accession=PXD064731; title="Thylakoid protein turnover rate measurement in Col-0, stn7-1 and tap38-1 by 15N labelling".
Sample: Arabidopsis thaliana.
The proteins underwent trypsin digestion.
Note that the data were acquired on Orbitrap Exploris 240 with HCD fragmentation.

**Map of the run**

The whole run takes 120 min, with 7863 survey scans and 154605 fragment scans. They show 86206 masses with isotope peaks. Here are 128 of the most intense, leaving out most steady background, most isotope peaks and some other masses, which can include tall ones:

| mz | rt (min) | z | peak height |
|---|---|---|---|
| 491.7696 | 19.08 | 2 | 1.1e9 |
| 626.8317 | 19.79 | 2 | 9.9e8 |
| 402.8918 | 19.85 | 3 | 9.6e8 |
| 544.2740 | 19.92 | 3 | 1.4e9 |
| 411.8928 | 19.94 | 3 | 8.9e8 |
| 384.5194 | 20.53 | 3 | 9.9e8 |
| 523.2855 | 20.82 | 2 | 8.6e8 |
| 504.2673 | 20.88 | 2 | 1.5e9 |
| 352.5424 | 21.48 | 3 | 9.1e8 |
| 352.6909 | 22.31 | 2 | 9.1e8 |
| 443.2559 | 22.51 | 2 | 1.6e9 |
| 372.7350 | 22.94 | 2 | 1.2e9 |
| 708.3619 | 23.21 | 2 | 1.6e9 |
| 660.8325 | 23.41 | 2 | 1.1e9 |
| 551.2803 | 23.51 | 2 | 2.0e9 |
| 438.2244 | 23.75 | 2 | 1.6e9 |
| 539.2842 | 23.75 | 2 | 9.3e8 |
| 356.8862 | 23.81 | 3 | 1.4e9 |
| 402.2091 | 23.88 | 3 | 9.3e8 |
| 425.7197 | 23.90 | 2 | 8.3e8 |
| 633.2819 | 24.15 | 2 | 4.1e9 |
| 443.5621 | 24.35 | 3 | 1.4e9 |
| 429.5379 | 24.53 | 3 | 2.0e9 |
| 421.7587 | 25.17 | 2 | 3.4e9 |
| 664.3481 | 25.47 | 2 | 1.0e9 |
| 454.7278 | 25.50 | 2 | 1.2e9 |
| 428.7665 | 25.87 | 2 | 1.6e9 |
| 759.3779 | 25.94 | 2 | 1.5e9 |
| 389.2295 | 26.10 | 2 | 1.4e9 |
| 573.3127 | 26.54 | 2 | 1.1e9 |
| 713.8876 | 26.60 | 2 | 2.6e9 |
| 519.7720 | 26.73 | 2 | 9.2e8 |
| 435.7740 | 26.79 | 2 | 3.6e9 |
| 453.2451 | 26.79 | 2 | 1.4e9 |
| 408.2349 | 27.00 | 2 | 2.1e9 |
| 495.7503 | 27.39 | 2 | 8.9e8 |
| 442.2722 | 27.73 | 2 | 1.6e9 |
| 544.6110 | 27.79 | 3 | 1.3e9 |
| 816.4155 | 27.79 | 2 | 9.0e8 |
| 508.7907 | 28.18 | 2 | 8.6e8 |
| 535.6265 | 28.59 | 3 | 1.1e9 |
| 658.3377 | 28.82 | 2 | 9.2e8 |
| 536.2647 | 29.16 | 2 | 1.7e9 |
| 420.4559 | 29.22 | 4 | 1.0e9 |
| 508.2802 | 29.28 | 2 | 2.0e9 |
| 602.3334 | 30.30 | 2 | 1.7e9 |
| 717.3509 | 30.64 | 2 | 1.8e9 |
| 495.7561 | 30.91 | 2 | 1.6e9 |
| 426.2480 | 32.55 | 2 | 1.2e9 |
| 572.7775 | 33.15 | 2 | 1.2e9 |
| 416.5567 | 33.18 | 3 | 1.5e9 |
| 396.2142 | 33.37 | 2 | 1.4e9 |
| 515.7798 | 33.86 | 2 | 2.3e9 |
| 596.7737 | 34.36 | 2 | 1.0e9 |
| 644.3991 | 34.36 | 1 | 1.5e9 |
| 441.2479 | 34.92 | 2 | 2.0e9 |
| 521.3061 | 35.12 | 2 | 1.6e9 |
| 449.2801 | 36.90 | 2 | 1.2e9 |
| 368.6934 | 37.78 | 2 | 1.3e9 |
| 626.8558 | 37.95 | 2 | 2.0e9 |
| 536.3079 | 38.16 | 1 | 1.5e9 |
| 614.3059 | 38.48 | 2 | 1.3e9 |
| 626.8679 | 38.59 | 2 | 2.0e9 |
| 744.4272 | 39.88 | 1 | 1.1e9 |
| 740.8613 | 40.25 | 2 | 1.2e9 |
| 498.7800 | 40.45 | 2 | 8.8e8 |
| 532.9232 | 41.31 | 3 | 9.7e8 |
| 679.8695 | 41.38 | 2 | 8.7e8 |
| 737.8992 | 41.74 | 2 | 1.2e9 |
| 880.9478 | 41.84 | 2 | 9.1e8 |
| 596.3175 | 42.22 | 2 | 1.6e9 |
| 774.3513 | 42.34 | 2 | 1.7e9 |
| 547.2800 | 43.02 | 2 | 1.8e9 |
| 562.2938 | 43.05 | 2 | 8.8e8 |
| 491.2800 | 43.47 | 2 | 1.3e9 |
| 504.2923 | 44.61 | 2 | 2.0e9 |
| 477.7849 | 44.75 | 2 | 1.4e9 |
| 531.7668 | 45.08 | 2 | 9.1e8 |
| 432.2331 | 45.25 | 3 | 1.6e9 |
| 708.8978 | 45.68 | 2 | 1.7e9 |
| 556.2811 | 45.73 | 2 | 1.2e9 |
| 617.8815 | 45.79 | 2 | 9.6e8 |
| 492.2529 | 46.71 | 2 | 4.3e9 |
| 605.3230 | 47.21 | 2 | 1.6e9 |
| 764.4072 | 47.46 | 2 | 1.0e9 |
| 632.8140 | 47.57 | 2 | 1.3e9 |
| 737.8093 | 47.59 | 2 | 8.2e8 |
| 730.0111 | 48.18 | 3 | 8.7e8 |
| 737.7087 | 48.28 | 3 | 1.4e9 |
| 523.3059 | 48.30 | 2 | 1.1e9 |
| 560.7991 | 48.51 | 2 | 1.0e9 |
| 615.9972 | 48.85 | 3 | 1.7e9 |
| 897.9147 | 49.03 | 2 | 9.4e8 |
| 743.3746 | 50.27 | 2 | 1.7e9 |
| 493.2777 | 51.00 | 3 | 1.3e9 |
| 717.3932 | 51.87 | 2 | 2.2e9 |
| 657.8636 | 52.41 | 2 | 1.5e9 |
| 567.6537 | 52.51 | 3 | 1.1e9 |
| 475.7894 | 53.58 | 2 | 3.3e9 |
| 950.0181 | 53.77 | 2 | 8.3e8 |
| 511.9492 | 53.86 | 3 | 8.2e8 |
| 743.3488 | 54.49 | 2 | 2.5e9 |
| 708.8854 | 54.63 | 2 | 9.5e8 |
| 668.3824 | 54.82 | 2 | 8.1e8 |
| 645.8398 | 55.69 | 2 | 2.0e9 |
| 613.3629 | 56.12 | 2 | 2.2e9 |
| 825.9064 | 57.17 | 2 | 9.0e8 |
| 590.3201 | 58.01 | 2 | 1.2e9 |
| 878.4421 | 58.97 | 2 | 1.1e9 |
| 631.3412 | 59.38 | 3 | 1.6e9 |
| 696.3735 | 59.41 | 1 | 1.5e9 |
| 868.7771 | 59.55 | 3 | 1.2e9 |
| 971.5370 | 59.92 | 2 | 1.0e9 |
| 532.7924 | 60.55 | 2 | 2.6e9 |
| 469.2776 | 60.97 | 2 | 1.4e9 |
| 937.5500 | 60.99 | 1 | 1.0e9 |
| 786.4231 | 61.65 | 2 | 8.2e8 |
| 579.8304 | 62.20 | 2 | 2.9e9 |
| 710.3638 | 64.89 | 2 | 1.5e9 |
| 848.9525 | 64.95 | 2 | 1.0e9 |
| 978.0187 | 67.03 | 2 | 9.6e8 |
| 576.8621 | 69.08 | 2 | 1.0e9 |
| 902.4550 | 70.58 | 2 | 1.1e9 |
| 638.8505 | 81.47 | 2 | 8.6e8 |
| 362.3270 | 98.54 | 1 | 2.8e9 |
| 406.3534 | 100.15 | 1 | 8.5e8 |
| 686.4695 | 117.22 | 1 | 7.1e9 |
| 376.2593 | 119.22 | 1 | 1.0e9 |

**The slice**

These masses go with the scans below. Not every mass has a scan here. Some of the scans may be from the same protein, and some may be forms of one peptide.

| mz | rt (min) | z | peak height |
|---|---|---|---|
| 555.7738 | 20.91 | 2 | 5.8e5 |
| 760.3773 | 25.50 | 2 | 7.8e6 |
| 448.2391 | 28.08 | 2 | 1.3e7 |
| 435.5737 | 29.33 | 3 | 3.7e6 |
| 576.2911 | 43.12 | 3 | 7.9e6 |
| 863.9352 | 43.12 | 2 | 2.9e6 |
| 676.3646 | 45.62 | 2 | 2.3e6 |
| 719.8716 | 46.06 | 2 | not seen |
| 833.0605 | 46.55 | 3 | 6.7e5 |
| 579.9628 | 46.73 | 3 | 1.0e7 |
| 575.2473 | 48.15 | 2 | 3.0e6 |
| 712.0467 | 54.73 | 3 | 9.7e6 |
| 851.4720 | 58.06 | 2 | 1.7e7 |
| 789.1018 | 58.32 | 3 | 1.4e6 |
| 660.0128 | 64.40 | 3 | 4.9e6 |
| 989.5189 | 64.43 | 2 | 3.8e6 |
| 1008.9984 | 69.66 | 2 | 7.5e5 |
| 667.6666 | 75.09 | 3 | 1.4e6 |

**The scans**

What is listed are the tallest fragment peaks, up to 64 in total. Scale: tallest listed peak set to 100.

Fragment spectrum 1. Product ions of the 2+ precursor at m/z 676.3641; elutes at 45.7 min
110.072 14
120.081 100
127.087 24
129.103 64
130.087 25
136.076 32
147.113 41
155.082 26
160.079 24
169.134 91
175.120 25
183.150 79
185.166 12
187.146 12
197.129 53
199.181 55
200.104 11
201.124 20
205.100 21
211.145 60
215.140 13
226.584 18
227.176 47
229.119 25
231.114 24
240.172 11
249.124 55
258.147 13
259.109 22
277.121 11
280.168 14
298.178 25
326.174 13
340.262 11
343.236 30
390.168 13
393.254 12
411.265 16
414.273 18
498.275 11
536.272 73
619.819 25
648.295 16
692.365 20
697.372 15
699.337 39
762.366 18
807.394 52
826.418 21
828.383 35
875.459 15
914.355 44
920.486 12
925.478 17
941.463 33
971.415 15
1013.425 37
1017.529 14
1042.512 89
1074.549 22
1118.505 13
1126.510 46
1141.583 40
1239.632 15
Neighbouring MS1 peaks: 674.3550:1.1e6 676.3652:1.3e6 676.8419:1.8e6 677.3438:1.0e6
Peptide candidates:
  LPVTIQ[Deamidated]YPYEK	almost certain, 99%
Protein: NAD(P)H-quinone oxidoreductase subunit I, chloroplastic (ndhI, P56755)
Interpreted peaks:
- y_1-18, 129.10
- y_1-17, 130.09
- Imm-Y, 136.08
- y_1, 147.11
- a_2, 183.15
- b_2, 211.15
- y_2-18, 258.15
- internal-PVT-18, 280.17
- internal-PVT, 298.18
- internal-Q[Deamidated]YP, 390.17
- b_4-18, 393.25
- b_4, 411.27
- y_4, 536.27
- y_10(2+), 619.82
- y_5, 699.34
- y_6, 828.38
- y_7, 941.46
- y_8, 1042.51
- y_9, 1141.58

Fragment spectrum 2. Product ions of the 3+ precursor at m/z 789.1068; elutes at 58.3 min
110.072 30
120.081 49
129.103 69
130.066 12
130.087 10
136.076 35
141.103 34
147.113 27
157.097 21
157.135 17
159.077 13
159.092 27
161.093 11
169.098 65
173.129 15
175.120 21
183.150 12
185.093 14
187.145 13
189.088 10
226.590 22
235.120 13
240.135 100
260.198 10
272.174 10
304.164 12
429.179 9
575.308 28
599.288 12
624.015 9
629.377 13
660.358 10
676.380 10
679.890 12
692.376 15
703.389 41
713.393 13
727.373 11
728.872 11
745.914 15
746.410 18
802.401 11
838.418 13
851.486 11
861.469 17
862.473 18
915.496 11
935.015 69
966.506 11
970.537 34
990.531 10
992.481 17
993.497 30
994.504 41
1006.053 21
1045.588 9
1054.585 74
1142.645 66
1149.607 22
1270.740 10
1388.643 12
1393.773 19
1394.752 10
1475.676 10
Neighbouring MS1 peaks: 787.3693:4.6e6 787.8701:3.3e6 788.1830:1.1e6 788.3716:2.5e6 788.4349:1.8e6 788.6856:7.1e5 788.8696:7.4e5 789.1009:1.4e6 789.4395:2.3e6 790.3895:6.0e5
Peptide candidates:
  ASVPAAPAMEGLKPAISLSENALK	highly likely, 90%
Protein: Iron-sulfur assembly protein IscA, chloroplastic (ISCA, Q9XIK3)
Interpreted peaks:
- y_1-18, 129.10
- y_1-17, 130.09
- y_1, 147.11
- b_2, 159.08
- b_3-18, 240.14
- y_2, 260.20
- internal-PAME, 429.18
- internal-PAMEGL, 599.29
- y_21(3+), 703.39
- y_8, 861.47
- y_8 M+1, 862.47
- y_18(2+), 935.02
- y_19(2+), 970.54
- y_20(2+), 1006.05
- y_10, 1045.59
- y_21(2+), 1054.59
- y_11, 1142.65
- y_12, 1270.74

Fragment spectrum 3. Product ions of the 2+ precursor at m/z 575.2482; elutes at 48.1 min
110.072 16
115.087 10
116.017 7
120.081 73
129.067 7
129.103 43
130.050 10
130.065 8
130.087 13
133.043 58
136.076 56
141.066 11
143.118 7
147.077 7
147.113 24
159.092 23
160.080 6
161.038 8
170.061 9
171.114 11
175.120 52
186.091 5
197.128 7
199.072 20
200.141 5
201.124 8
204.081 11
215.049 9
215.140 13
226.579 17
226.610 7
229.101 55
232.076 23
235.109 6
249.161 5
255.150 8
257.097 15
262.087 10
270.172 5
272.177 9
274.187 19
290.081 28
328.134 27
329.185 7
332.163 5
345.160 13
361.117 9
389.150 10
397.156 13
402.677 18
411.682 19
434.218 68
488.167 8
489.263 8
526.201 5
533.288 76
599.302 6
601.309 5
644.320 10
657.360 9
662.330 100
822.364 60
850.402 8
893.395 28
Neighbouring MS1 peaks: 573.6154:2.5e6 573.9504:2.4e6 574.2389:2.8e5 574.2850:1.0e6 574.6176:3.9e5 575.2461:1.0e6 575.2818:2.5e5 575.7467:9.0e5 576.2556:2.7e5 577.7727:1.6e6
Peptide candidates:
  C[Pyro-carbamidomethyl]IAC[Carbamidomethyl]EVC[Carbamidomethyl]VR	more likely than not, 75%
  something unlisted	less likely, 25%
Protein: NAD(P)H-quinone oxidoreductase subunit I, chloroplastic (ndhI, P56755), if the peptide is right
Interpreted peaks:
- a_1, 116.02
- Imm-C(cam), 133.04
- y_1, 175.12
- internal-AC[Carbamidomethyl]-28, 204.08
- a_2, 229.10
- internal-AC[Carbamidomethyl], 232.08
- b_2, 257.10
- internal-C[Carbamidomethyl]E-28, 262.09
- y_2, 274.19
- internal-C[Carbamidomethyl]E, 290.08
- b_3, 328.13
- internal-IAC[Carbamidomethyl], 345.16
- internal-AC[Carbamidomethyl]E, 361.12
- internal-C[Carbamidomethyl]EV, 389.15
- y_6-18(2+), 402.68
- y_6(2+), 411.68
- y_3, 434.22
- b_4, 488.17
- y_4, 533.29
- y_5-18, 644.32
- y_5, 662.33
- y_6, 822.36
- y_7, 893.40

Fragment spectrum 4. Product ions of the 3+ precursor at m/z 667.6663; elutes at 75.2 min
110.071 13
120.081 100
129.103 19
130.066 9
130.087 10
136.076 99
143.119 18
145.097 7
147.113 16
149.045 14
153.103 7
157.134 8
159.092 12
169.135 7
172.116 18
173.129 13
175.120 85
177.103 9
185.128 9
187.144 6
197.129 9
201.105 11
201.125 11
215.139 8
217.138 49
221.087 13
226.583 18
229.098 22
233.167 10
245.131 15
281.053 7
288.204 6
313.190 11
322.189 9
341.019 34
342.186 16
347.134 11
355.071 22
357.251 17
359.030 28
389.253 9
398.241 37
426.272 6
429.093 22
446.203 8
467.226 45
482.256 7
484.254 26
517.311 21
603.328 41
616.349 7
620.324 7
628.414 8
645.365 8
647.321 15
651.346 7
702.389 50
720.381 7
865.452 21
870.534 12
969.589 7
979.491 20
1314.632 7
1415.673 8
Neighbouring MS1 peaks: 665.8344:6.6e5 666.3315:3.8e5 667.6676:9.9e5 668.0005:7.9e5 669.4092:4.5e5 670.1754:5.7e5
Peptide candidates:
  MLPMITGFMNYGQQTLR	almost certain, 99%
Protein: NAD(P)H-quinone oxidoreductase subunit I, chloroplastic (ndhI, P56755)
Interpreted peaks:
- Imm-F, 120.08
- Imm-Y, 136.08
- y_1, 175.12
- internal-IT-28, 187.14
- internal-IT-18, 197.13
- internal-IT, 215.14
- a_2, 217.14
- b_2, 245.13
- y_2, 288.20
- b_3, 342.19
- y_3, 389.25
- y_4, 517.31
- y_5, 645.37
- internal-PMITGF, 647.32
- y_6, 702.39
- y_7, 865.45
- y_8, 979.49
- y_11, 1314.63
- y_12, 1415.67

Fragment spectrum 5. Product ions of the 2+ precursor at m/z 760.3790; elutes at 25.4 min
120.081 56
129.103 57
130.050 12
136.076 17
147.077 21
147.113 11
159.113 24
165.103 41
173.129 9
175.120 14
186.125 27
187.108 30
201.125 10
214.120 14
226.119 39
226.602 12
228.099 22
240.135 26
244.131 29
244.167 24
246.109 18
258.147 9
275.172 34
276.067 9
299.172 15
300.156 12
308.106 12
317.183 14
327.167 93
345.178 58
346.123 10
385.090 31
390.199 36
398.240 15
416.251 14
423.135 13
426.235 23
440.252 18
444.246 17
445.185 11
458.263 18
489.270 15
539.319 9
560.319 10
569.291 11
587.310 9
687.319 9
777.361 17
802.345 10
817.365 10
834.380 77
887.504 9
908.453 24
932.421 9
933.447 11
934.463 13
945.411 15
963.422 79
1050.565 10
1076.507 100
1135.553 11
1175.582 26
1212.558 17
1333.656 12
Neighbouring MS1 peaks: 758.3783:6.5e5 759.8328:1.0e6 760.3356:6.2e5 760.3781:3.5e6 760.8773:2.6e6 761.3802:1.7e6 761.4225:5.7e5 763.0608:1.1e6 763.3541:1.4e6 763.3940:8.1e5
Peptide candidates:
  VSGTVLEGGC[Carbamidomethyl]AVDKQ	almost certain, 99%
Protein: Chloroplast processing peptidase (PLSP1, Q8H0W1)
Interpreted peaks:
- y_1-17, 130.05
- y_1, 147.08
- a_2, 159.11
- internal-TV-28, 173.13
- b_2, 187.11
- internal-TV, 201.13
- b_3-18, 226.12
- internal-SGT-18, 228.10
- b_3, 244.13
- internal-SGT, 246.11
- y_2-17, 258.15
- y_2, 275.17
- internal-LEG, 300.16
- a_4, 317.18
- b_4-18, 327.17
- b_4, 345.18
- y_3, 390.20
- a_5, 416.25
- b_5-18, 426.24
- b_5, 444.25
- y_4, 489.27
- b_6-18, 539.32
- y_7, 777.36
- y_8, 834.38
- y_9-18, 945.41
- y_9, 963.42
- y_10, 1076.51
- y_11, 1175.58
- y_13, 1333.66

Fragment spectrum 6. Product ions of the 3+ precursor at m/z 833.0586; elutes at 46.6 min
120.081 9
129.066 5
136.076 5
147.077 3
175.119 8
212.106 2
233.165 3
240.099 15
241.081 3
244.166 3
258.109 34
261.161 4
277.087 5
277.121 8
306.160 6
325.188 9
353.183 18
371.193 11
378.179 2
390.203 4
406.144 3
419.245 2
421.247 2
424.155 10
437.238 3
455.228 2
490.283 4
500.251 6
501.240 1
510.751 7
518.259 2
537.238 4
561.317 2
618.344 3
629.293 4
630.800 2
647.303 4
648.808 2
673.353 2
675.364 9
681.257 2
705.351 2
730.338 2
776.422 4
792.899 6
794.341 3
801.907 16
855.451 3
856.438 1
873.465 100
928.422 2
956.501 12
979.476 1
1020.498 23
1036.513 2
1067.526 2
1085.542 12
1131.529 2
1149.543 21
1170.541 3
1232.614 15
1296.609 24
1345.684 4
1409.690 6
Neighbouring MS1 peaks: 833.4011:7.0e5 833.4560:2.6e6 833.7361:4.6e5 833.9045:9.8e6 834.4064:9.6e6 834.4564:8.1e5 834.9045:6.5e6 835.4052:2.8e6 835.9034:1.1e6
Peptide candidates:
  ANARPDDSTIEYQGFTIVC[Carbamidomethyl]DPK	about even, 60%
  M[Oxidation]GSPPRNHDENYDLVSHRSNR	less likely, 10%
  something unlisted	less likely, 30%
Another sequence also explains some of the peaks.
Protein: Iron-sulfur assembly protein IscA, chloroplastic (ISCA, Q9XIK3), if the peptide is right
Interpreted peaks, assuming the first:
- Imm-F, 120.08
- Imm-Y, 136.08
- b_3-17, 240.10
- y_2, 244.17
- b_9, 928.42
- y_9, 1036.51
- b_11, 1170.54
Likely also present: EQIFEM[Oxidation]PTGGAAIMR, charge 2, m/z 833.90; its peaks: y_1 175.12, b_2 258.11, y_2 306.16, b_3 371.19, y_3 419.25, y_4 490.28, b_4 518.26, y_5 561.32, y_6 618.34, b_5 647.30, y_7 675.36, b_6 794.34, y_9 873.47, y_10 1020.50, y_11 1149.54, y_12 1296.61, y_13 1409.69

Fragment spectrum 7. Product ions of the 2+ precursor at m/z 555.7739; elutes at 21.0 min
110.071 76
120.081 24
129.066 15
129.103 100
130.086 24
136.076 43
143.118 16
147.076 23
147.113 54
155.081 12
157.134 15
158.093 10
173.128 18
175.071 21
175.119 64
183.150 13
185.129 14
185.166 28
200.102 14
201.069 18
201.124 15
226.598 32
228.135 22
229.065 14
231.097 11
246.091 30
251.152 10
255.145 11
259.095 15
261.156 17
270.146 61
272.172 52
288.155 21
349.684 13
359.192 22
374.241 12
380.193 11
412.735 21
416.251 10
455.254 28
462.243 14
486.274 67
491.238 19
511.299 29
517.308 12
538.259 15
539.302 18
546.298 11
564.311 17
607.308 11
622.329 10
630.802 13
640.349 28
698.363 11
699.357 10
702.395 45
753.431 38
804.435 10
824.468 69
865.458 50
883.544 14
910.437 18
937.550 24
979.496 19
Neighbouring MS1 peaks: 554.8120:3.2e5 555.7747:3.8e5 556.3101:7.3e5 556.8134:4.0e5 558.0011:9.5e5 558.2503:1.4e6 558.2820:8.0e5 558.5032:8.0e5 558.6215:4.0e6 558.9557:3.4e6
Peptide candidates:
  MNYGQQTLR	about even, 50%
  MNYGQQTIR	about even, 50%
Leucine and isoleucine cannot be told apart here.
Protein: NAD(P)H-quinone oxidoreductase subunit I, chloroplastic (ndhI, P56755)
Interpreted peaks, assuming the first:
- Imm-Y, 136.08
- y_1-17, 158.09
- y_1, 175.12
- b_2-17, 229.07
- b_2, 246.09
- y_4, 517.31
- y_6, 702.40
- y_7, 865.46
- y_8, 979.50

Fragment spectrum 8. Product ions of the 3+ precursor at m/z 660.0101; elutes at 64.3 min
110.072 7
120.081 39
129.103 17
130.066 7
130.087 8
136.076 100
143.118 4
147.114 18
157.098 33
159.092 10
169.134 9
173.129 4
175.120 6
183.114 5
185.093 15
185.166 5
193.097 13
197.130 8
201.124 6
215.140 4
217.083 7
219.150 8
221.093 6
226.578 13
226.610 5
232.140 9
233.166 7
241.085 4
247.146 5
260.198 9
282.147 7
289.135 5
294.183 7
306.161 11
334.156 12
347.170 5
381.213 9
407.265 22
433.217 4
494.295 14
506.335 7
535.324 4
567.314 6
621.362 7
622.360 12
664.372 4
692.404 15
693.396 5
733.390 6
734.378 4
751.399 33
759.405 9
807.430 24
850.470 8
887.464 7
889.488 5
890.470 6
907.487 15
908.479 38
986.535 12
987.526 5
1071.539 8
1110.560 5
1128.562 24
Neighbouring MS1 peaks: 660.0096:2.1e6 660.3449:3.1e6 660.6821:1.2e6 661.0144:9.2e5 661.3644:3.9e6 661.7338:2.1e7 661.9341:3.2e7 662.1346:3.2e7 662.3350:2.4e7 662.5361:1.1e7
Peptide candidates:
  SPPVLQEVGYTDADVFIK	almost certain, 99%
Protein: Chloroplast processing peptidase (PLSP1, Q8H0W1)
Interpreted peaks:
- Imm-F, 120.08
- y_1-18, 129.10
- y_1-17, 130.09
- Imm-Y, 136.08
- y_1, 147.11
- a_2, 157.10
- internal-PV-28, 169.13
- b_2, 185.09
- internal-GY-28, 193.10
- internal-PV, 197.13
- internal-TD, 217.08
- internal-VF-28, 219.15
- internal-GY, 221.09
- internal-VF, 247.15
- y_2, 260.20
- b_3, 282.15
- internal-PPV, 294.18
- b_4, 381.21
- y_3, 407.27
- b_5, 494.30
- y_4, 506.34
- internal-PPVLQ, 535.32
- internal-PVLQE, 567.31
- y_5, 621.36
- b_6, 622.36
- internal-PPVLQE, 664.37
- y_6, 692.40
- b_7-18, 733.39
- b_7-17, 734.38
- b_7, 751.40
- y_7, 807.43
- b_8, 850.47
- b_9-18, 889.49
- b_9-17, 890.47
- b_9, 907.49
- y_8, 908.48
- y_9, 1071.54
- y_10-18, 1110.56
- y_10, 1128.56

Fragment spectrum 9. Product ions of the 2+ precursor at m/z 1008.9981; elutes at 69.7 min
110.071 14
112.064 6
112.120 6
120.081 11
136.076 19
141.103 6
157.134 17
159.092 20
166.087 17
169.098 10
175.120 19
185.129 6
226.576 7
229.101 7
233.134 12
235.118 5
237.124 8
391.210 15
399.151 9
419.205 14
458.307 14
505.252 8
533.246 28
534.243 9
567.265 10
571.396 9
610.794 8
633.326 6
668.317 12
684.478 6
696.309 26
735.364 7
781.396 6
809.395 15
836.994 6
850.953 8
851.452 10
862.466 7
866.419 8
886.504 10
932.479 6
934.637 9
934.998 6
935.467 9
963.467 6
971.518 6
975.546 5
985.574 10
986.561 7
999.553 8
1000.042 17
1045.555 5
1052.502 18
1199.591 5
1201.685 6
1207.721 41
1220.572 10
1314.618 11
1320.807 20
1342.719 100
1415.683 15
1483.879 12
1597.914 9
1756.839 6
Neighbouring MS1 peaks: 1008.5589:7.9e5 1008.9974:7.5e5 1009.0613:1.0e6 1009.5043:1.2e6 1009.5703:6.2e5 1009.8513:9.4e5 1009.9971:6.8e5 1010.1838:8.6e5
Against scan 4, the neutral mass is about 16.00 Da heavier. The peaks in common include scan 4's y_1, y_11 and y_12.
Peptide candidates:
  M[Oxidation]LPMITGFMNYGQQTLR	highly likely, 85%
  MLPM[Oxidation]ITGFMNYGQQTLR	less likely, 5%
These differ only in where the modification sits.
Protein: NAD(P)H-quinone oxidoreductase subunit I, chloroplastic (ndhI, P56755)
Interpreted peaks, assuming the first:
- Imm-F, 120.08
- Imm-Y, 136.08
- y_1, 175.12
- a_2, 233.13
- y_16(2+), 935.47
- y_11, 1314.62
- y_12, 1415.68
- y_15, 1756.84

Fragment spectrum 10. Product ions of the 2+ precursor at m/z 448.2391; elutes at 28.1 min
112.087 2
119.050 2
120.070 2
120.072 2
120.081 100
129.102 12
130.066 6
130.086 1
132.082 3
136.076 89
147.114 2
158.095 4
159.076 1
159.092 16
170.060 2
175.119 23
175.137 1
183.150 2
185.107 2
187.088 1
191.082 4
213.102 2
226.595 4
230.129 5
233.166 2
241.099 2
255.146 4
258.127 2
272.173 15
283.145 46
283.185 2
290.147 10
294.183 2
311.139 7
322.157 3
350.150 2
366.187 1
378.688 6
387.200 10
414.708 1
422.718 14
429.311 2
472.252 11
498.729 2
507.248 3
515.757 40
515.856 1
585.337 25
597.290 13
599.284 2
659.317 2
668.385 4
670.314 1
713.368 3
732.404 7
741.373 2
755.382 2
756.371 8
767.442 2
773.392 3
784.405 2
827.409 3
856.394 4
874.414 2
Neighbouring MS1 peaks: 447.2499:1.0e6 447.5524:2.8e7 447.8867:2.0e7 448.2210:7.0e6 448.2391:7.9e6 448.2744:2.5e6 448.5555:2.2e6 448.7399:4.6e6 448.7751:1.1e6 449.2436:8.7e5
Peptide candidates:
  YFIAEPR	highly likely, 95%
Protein: Chloroplast processing peptidase (PLSP1, Q8H0W1)
Interpreted peaks:
- Imm-R-17, 112.09
- Imm-F, 120.08
- Imm-Y, 136.08
- y_1-17, 158.10
- y_1, 175.12
- y_2-17, 255.15
- y_2, 272.17
- a_2, 283.15
- b_2, 311.14
- y_4, 472.25
- y_5, 585.34
- y_6, 732.40

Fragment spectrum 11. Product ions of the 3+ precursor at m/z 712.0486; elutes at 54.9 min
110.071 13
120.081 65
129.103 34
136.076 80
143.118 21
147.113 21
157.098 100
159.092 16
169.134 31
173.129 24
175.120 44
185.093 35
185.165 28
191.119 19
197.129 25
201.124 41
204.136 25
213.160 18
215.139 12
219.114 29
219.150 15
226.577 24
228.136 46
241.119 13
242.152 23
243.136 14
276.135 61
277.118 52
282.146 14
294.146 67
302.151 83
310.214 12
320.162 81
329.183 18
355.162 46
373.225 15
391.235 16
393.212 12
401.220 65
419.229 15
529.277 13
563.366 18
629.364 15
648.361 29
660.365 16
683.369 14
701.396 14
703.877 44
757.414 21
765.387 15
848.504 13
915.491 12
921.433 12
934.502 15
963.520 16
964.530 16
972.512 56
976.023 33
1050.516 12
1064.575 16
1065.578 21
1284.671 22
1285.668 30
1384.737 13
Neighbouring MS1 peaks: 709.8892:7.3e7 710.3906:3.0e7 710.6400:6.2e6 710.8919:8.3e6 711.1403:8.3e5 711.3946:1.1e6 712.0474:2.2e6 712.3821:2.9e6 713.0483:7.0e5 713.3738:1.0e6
Against scan 8, this peptide measures about 156.12 Da heavier. The peaks in common include scan 8's b_2 and b_3. Shifted by that mass: that scan's y_6 to 848.50 (y_7 here), y_8 to 1064.58 (y_9 here), y_10 to 1284.67 (y_11 here).
Peptide candidates:
  SPPVLQEVGYTDADVFIKR	highly likely, 90%
Protein: Chloroplast processing peptidase (PLSP1, Q8H0W1)
Interpreted peaks:
- Imm-F, 120.08
- Imm-Y, 136.08
- a_2, 157.10
- y_1, 175.12
- b_2, 185.09
- b_3, 282.15
- internal-PVL, 310.21
- internal-VGY, 320.16
- y_4, 563.37
- y_12-18(2+), 683.37
- y_7, 848.50
- y_8, 963.52
- y_8 M+1, 964.53
- y_9, 1064.58
- y_9 M+1, 1065.58
- y_11, 1284.67
- y_11 M+1, 1285.67

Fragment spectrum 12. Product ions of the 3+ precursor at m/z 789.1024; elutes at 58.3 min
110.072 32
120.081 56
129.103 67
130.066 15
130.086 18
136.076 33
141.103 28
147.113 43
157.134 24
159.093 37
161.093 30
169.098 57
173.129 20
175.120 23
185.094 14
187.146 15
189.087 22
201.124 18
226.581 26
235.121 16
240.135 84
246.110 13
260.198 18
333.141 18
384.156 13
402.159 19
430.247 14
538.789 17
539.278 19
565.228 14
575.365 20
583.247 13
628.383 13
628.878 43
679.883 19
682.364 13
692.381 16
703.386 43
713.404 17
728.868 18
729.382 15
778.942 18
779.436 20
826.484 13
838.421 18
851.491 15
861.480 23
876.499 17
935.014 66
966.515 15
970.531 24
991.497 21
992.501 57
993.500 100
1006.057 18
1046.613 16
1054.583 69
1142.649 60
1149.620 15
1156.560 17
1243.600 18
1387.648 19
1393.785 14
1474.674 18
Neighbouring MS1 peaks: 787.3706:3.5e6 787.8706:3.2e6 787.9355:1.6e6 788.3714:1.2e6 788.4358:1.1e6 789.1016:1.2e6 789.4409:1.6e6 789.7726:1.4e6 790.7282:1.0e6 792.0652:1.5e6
The same precursor as scan 2 and at about the same time. Recurring here: that scan's y_2, y_8, y_11, y_18(2+), y_19(2+), y_20(2+), y_21(2+) and y_21(3+).
Peptide candidates:
  ASVPAAPAMEGLKPAISLSENALK	highly likely, 90%
Protein: Iron-sulfur assembly protein IscA, chloroplastic (ISCA, Q9XIK3)
Interpreted peaks:
- y_1-18, 129.10
- y_1-17, 130.09
- y_1, 147.11
- b_3-18, 240.14
- y_2, 260.20
- y_21(3+), 703.39
- y_8, 861.48
- y_18(2+), 935.01
- y_19(2+), 970.53
- y_20(2+), 1006.06
- y_21(2+), 1054.58
- y_11, 1142.65

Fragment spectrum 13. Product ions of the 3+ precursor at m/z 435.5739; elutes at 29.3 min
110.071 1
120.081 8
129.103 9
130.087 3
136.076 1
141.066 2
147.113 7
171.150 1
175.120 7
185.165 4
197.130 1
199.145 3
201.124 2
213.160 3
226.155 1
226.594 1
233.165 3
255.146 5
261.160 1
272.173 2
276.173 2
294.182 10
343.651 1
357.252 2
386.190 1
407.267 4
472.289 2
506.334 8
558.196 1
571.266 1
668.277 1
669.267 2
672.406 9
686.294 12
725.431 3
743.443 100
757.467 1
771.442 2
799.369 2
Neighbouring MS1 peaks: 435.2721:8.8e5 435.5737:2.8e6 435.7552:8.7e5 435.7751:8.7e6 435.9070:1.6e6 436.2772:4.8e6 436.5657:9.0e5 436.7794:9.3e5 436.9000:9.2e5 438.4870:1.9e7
Peptide candidates:
  KPC[Carbamidomethyl]ANDIVIFK	almost certain, 99%
Protein: Chloroplast processing peptidase (PLSP1, Q8H0W1)
Interpreted peaks:
- Imm-F, 120.08
- y_1-18, 129.10
- y_1-17, 130.09
- y_1, 147.11
- b_2, 226.16
- y_2-18, 276.17
- y_2, 294.18
- b_6(2+), 343.65
- b_3, 386.19
- y_3, 407.27
- y_4, 506.33
- internal-PC[Carbamidomethyl]AND, 558.20
- b_5, 571.27
- b_6-18, 668.28
- b_6-17, 669.27
- b_6, 686.29

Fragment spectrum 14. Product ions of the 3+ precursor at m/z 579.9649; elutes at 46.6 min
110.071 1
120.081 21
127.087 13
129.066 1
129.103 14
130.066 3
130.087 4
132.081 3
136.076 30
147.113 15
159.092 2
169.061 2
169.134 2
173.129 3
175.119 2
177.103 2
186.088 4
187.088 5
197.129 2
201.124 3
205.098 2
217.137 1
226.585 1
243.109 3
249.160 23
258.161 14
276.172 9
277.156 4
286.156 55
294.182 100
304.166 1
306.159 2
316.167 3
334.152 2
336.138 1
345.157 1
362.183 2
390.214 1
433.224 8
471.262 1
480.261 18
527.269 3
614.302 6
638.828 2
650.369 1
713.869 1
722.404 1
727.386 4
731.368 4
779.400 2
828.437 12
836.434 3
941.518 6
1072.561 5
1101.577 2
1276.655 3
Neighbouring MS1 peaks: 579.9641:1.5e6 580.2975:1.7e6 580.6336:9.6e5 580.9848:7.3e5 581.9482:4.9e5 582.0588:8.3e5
Peptide candidates:
  YIGQGFMITLSHTNR	almost certain, 99%
Protein: NAD(P)H-quinone oxidoreductase subunit I, chloroplastic (ndhI, P56755)
Interpreted peaks:
- Imm-H, 110.07
- Imm-F, 120.08
- Imm-Y, 136.08
- y_1, 175.12
- internal-GQG, 243.11
- a_2, 249.16
- b_2, 277.16
- b_3-18, 316.17
- internal-GFM, 336.14
- y_3, 390.21
- y_8(2+), 471.26
- y_4, 527.27
- y_5, 614.30
- y_11(2+), 638.83
- y_6, 727.39
- y_13(2+), 731.37
- y_14-17(2+), 779.40
- y_7, 828.44
- y_8, 941.52
- y_9, 1072.56
- y_11, 1276.66

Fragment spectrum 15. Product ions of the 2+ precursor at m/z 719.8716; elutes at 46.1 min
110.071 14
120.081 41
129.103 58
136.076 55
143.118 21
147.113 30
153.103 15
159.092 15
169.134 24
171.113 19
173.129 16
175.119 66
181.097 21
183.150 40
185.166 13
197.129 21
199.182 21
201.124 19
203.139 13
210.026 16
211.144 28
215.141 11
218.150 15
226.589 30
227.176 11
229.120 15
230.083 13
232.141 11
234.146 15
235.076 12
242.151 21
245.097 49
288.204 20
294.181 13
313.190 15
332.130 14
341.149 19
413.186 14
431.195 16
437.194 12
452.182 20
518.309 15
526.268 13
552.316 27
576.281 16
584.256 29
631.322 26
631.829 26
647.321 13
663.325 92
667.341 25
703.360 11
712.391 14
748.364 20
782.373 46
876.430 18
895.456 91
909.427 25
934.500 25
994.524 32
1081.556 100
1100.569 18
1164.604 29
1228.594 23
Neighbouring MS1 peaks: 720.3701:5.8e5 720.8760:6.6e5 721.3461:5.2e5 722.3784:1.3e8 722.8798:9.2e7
Peptide candidates:
  LPM[Oxidation]SVIDDYTIR	almost certain, 99%
Protein: NAD(P)H-quinone oxidoreductase subunit I, chloroplastic (ndhI, P56755)
Interpreted peaks:
- Imm-Y, 136.08
- y_1, 175.12
- a_2, 183.15
- b_2, 211.14
- y_2, 288.20
- b_3-64, 294.18
- internal-PM[Oxidation]S, 332.13
- internal-PM[Oxidation]SV, 431.20
- b_5-18, 526.27
- y_4, 552.32
- y_11(2+), 663.33
- y_5, 667.34
- y_6, 782.37
- y_7, 895.46
- y_8, 994.52
- y_9, 1081.56
- y_10, 1228.59

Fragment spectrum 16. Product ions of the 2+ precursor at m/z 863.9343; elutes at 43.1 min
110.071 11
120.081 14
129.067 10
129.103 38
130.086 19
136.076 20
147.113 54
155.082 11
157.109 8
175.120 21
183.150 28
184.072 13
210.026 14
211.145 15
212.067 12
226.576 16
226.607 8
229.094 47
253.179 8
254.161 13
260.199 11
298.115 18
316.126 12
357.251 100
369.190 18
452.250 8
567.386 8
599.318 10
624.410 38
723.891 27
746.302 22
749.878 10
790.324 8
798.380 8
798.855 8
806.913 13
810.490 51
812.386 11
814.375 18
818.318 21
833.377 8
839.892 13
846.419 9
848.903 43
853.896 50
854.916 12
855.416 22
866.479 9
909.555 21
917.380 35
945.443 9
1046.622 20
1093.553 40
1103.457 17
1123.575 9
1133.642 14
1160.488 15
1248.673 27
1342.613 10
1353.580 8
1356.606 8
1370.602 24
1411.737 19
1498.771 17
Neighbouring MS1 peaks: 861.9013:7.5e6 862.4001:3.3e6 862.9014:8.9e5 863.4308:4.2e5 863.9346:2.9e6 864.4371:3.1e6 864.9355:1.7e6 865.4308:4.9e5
Peptide candidates:
  NNSYDSHVWGPLPLK	almost certain, 99%
Protein: Chloroplast processing peptidase (PLSP1, Q8H0W1)
Interpreted peaks:
- Imm-H, 110.07
- y_1-18, 129.10
- y_1-17, 130.09
- Imm-Y, 136.08
- y_1, 147.11
- internal-GP, 155.08
- internal-PL-28, 183.15
- internal-PL, 211.15
- b_2-17, 212.07
- b_2, 229.09
- y_2, 260.20
- b_3-18, 298.12
- b_3, 316.13
- y_3, 357.25
- y_5, 567.39
- y_6, 624.41
- y_13(2+), 749.88
- y_14(2+), 806.91
- y_7, 810.49
- b_7, 818.32
- precursor-18(2+), 854.92
- precursor-17(2+), 855.42
- y_8, 909.56
- b_8, 917.38
- y_9, 1046.62
- b_9, 1103.46
- y_10, 1133.64
- b_10, 1160.49
- y_11, 1248.67
- a_12, 1342.61
- b_12-17, 1353.58
- b_12, 1370.60
- y_12, 1411.74
- y_13, 1498.77

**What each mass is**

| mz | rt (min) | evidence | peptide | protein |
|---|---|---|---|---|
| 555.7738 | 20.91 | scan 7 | MNYGQQTLR (I or L uncertain) | ndhI |
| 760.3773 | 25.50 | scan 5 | VSGTVLEGGC[Carbamidomethyl]AVDKQ | PLSP1 |
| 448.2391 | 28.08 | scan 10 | YFIAEPR | PLSP1 |
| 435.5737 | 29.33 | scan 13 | KPC[Carbamidomethyl]ANDIVIFK | PLSP1 |
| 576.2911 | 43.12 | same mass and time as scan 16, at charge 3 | NNSYDSHVWGPLPLK | PLSP1 |
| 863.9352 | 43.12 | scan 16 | NNSYDSHVWGPLPLK | PLSP1 |
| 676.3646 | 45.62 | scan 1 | LPVTIQ[Deamidated]YPYEK | ndhI |
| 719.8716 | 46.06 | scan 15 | LPM[Oxidation]SVIDDYTIR | ndhI |
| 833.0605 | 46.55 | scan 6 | ANARPDDSTIEYQGFTIVC[Carbamidomethyl]DPK (uncertain) | ISCA, if the peptide is right |
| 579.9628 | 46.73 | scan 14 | YIGQGFMITLSHTNR | ndhI |
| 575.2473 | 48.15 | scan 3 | C[Pyro-carbamidomethyl]IAC[Carbamidomethyl]EVC[Carbamidomethyl]VR (uncertain) | ndhI, if the peptide is right |
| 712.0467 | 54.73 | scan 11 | SPPVLQEVGYTDADVFIKR | PLSP1 |
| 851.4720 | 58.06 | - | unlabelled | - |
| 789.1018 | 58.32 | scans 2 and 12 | ASVPAAPAMEGLKPAISLSENALK | ISCA |
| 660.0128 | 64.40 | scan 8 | SPPVLQEVGYTDADVFIK | PLSP1 |
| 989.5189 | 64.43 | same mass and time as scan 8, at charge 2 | SPPVLQEVGYTDADVFIK | PLSP1 |
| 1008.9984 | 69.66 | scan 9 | M[Oxidation]LPMITGFMNYGQQTLR (site uncertain) | ndhI |
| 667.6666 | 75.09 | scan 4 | MLPMITGFMNYGQQTLR | ndhI |

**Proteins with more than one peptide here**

- Scans 1, 4, 7, 9, 14 and 15: 5 peptides of NAD(P)H-quinone oxidoreductase subunit I, chloroplastic (ndhI, P56755). These scans cover residues 1-17, 21-46 and 145-156 of its 172 residues. Scan 3 may belong here too.
- Scans 5, 8, 10, 11, 13 and 16: 6 peptides of Chloroplast processing peptidase (PLSP1, Q8H0W1). These scans cover residues 130-136, 164-193, 247-261 and 277-291 of its 291 residues.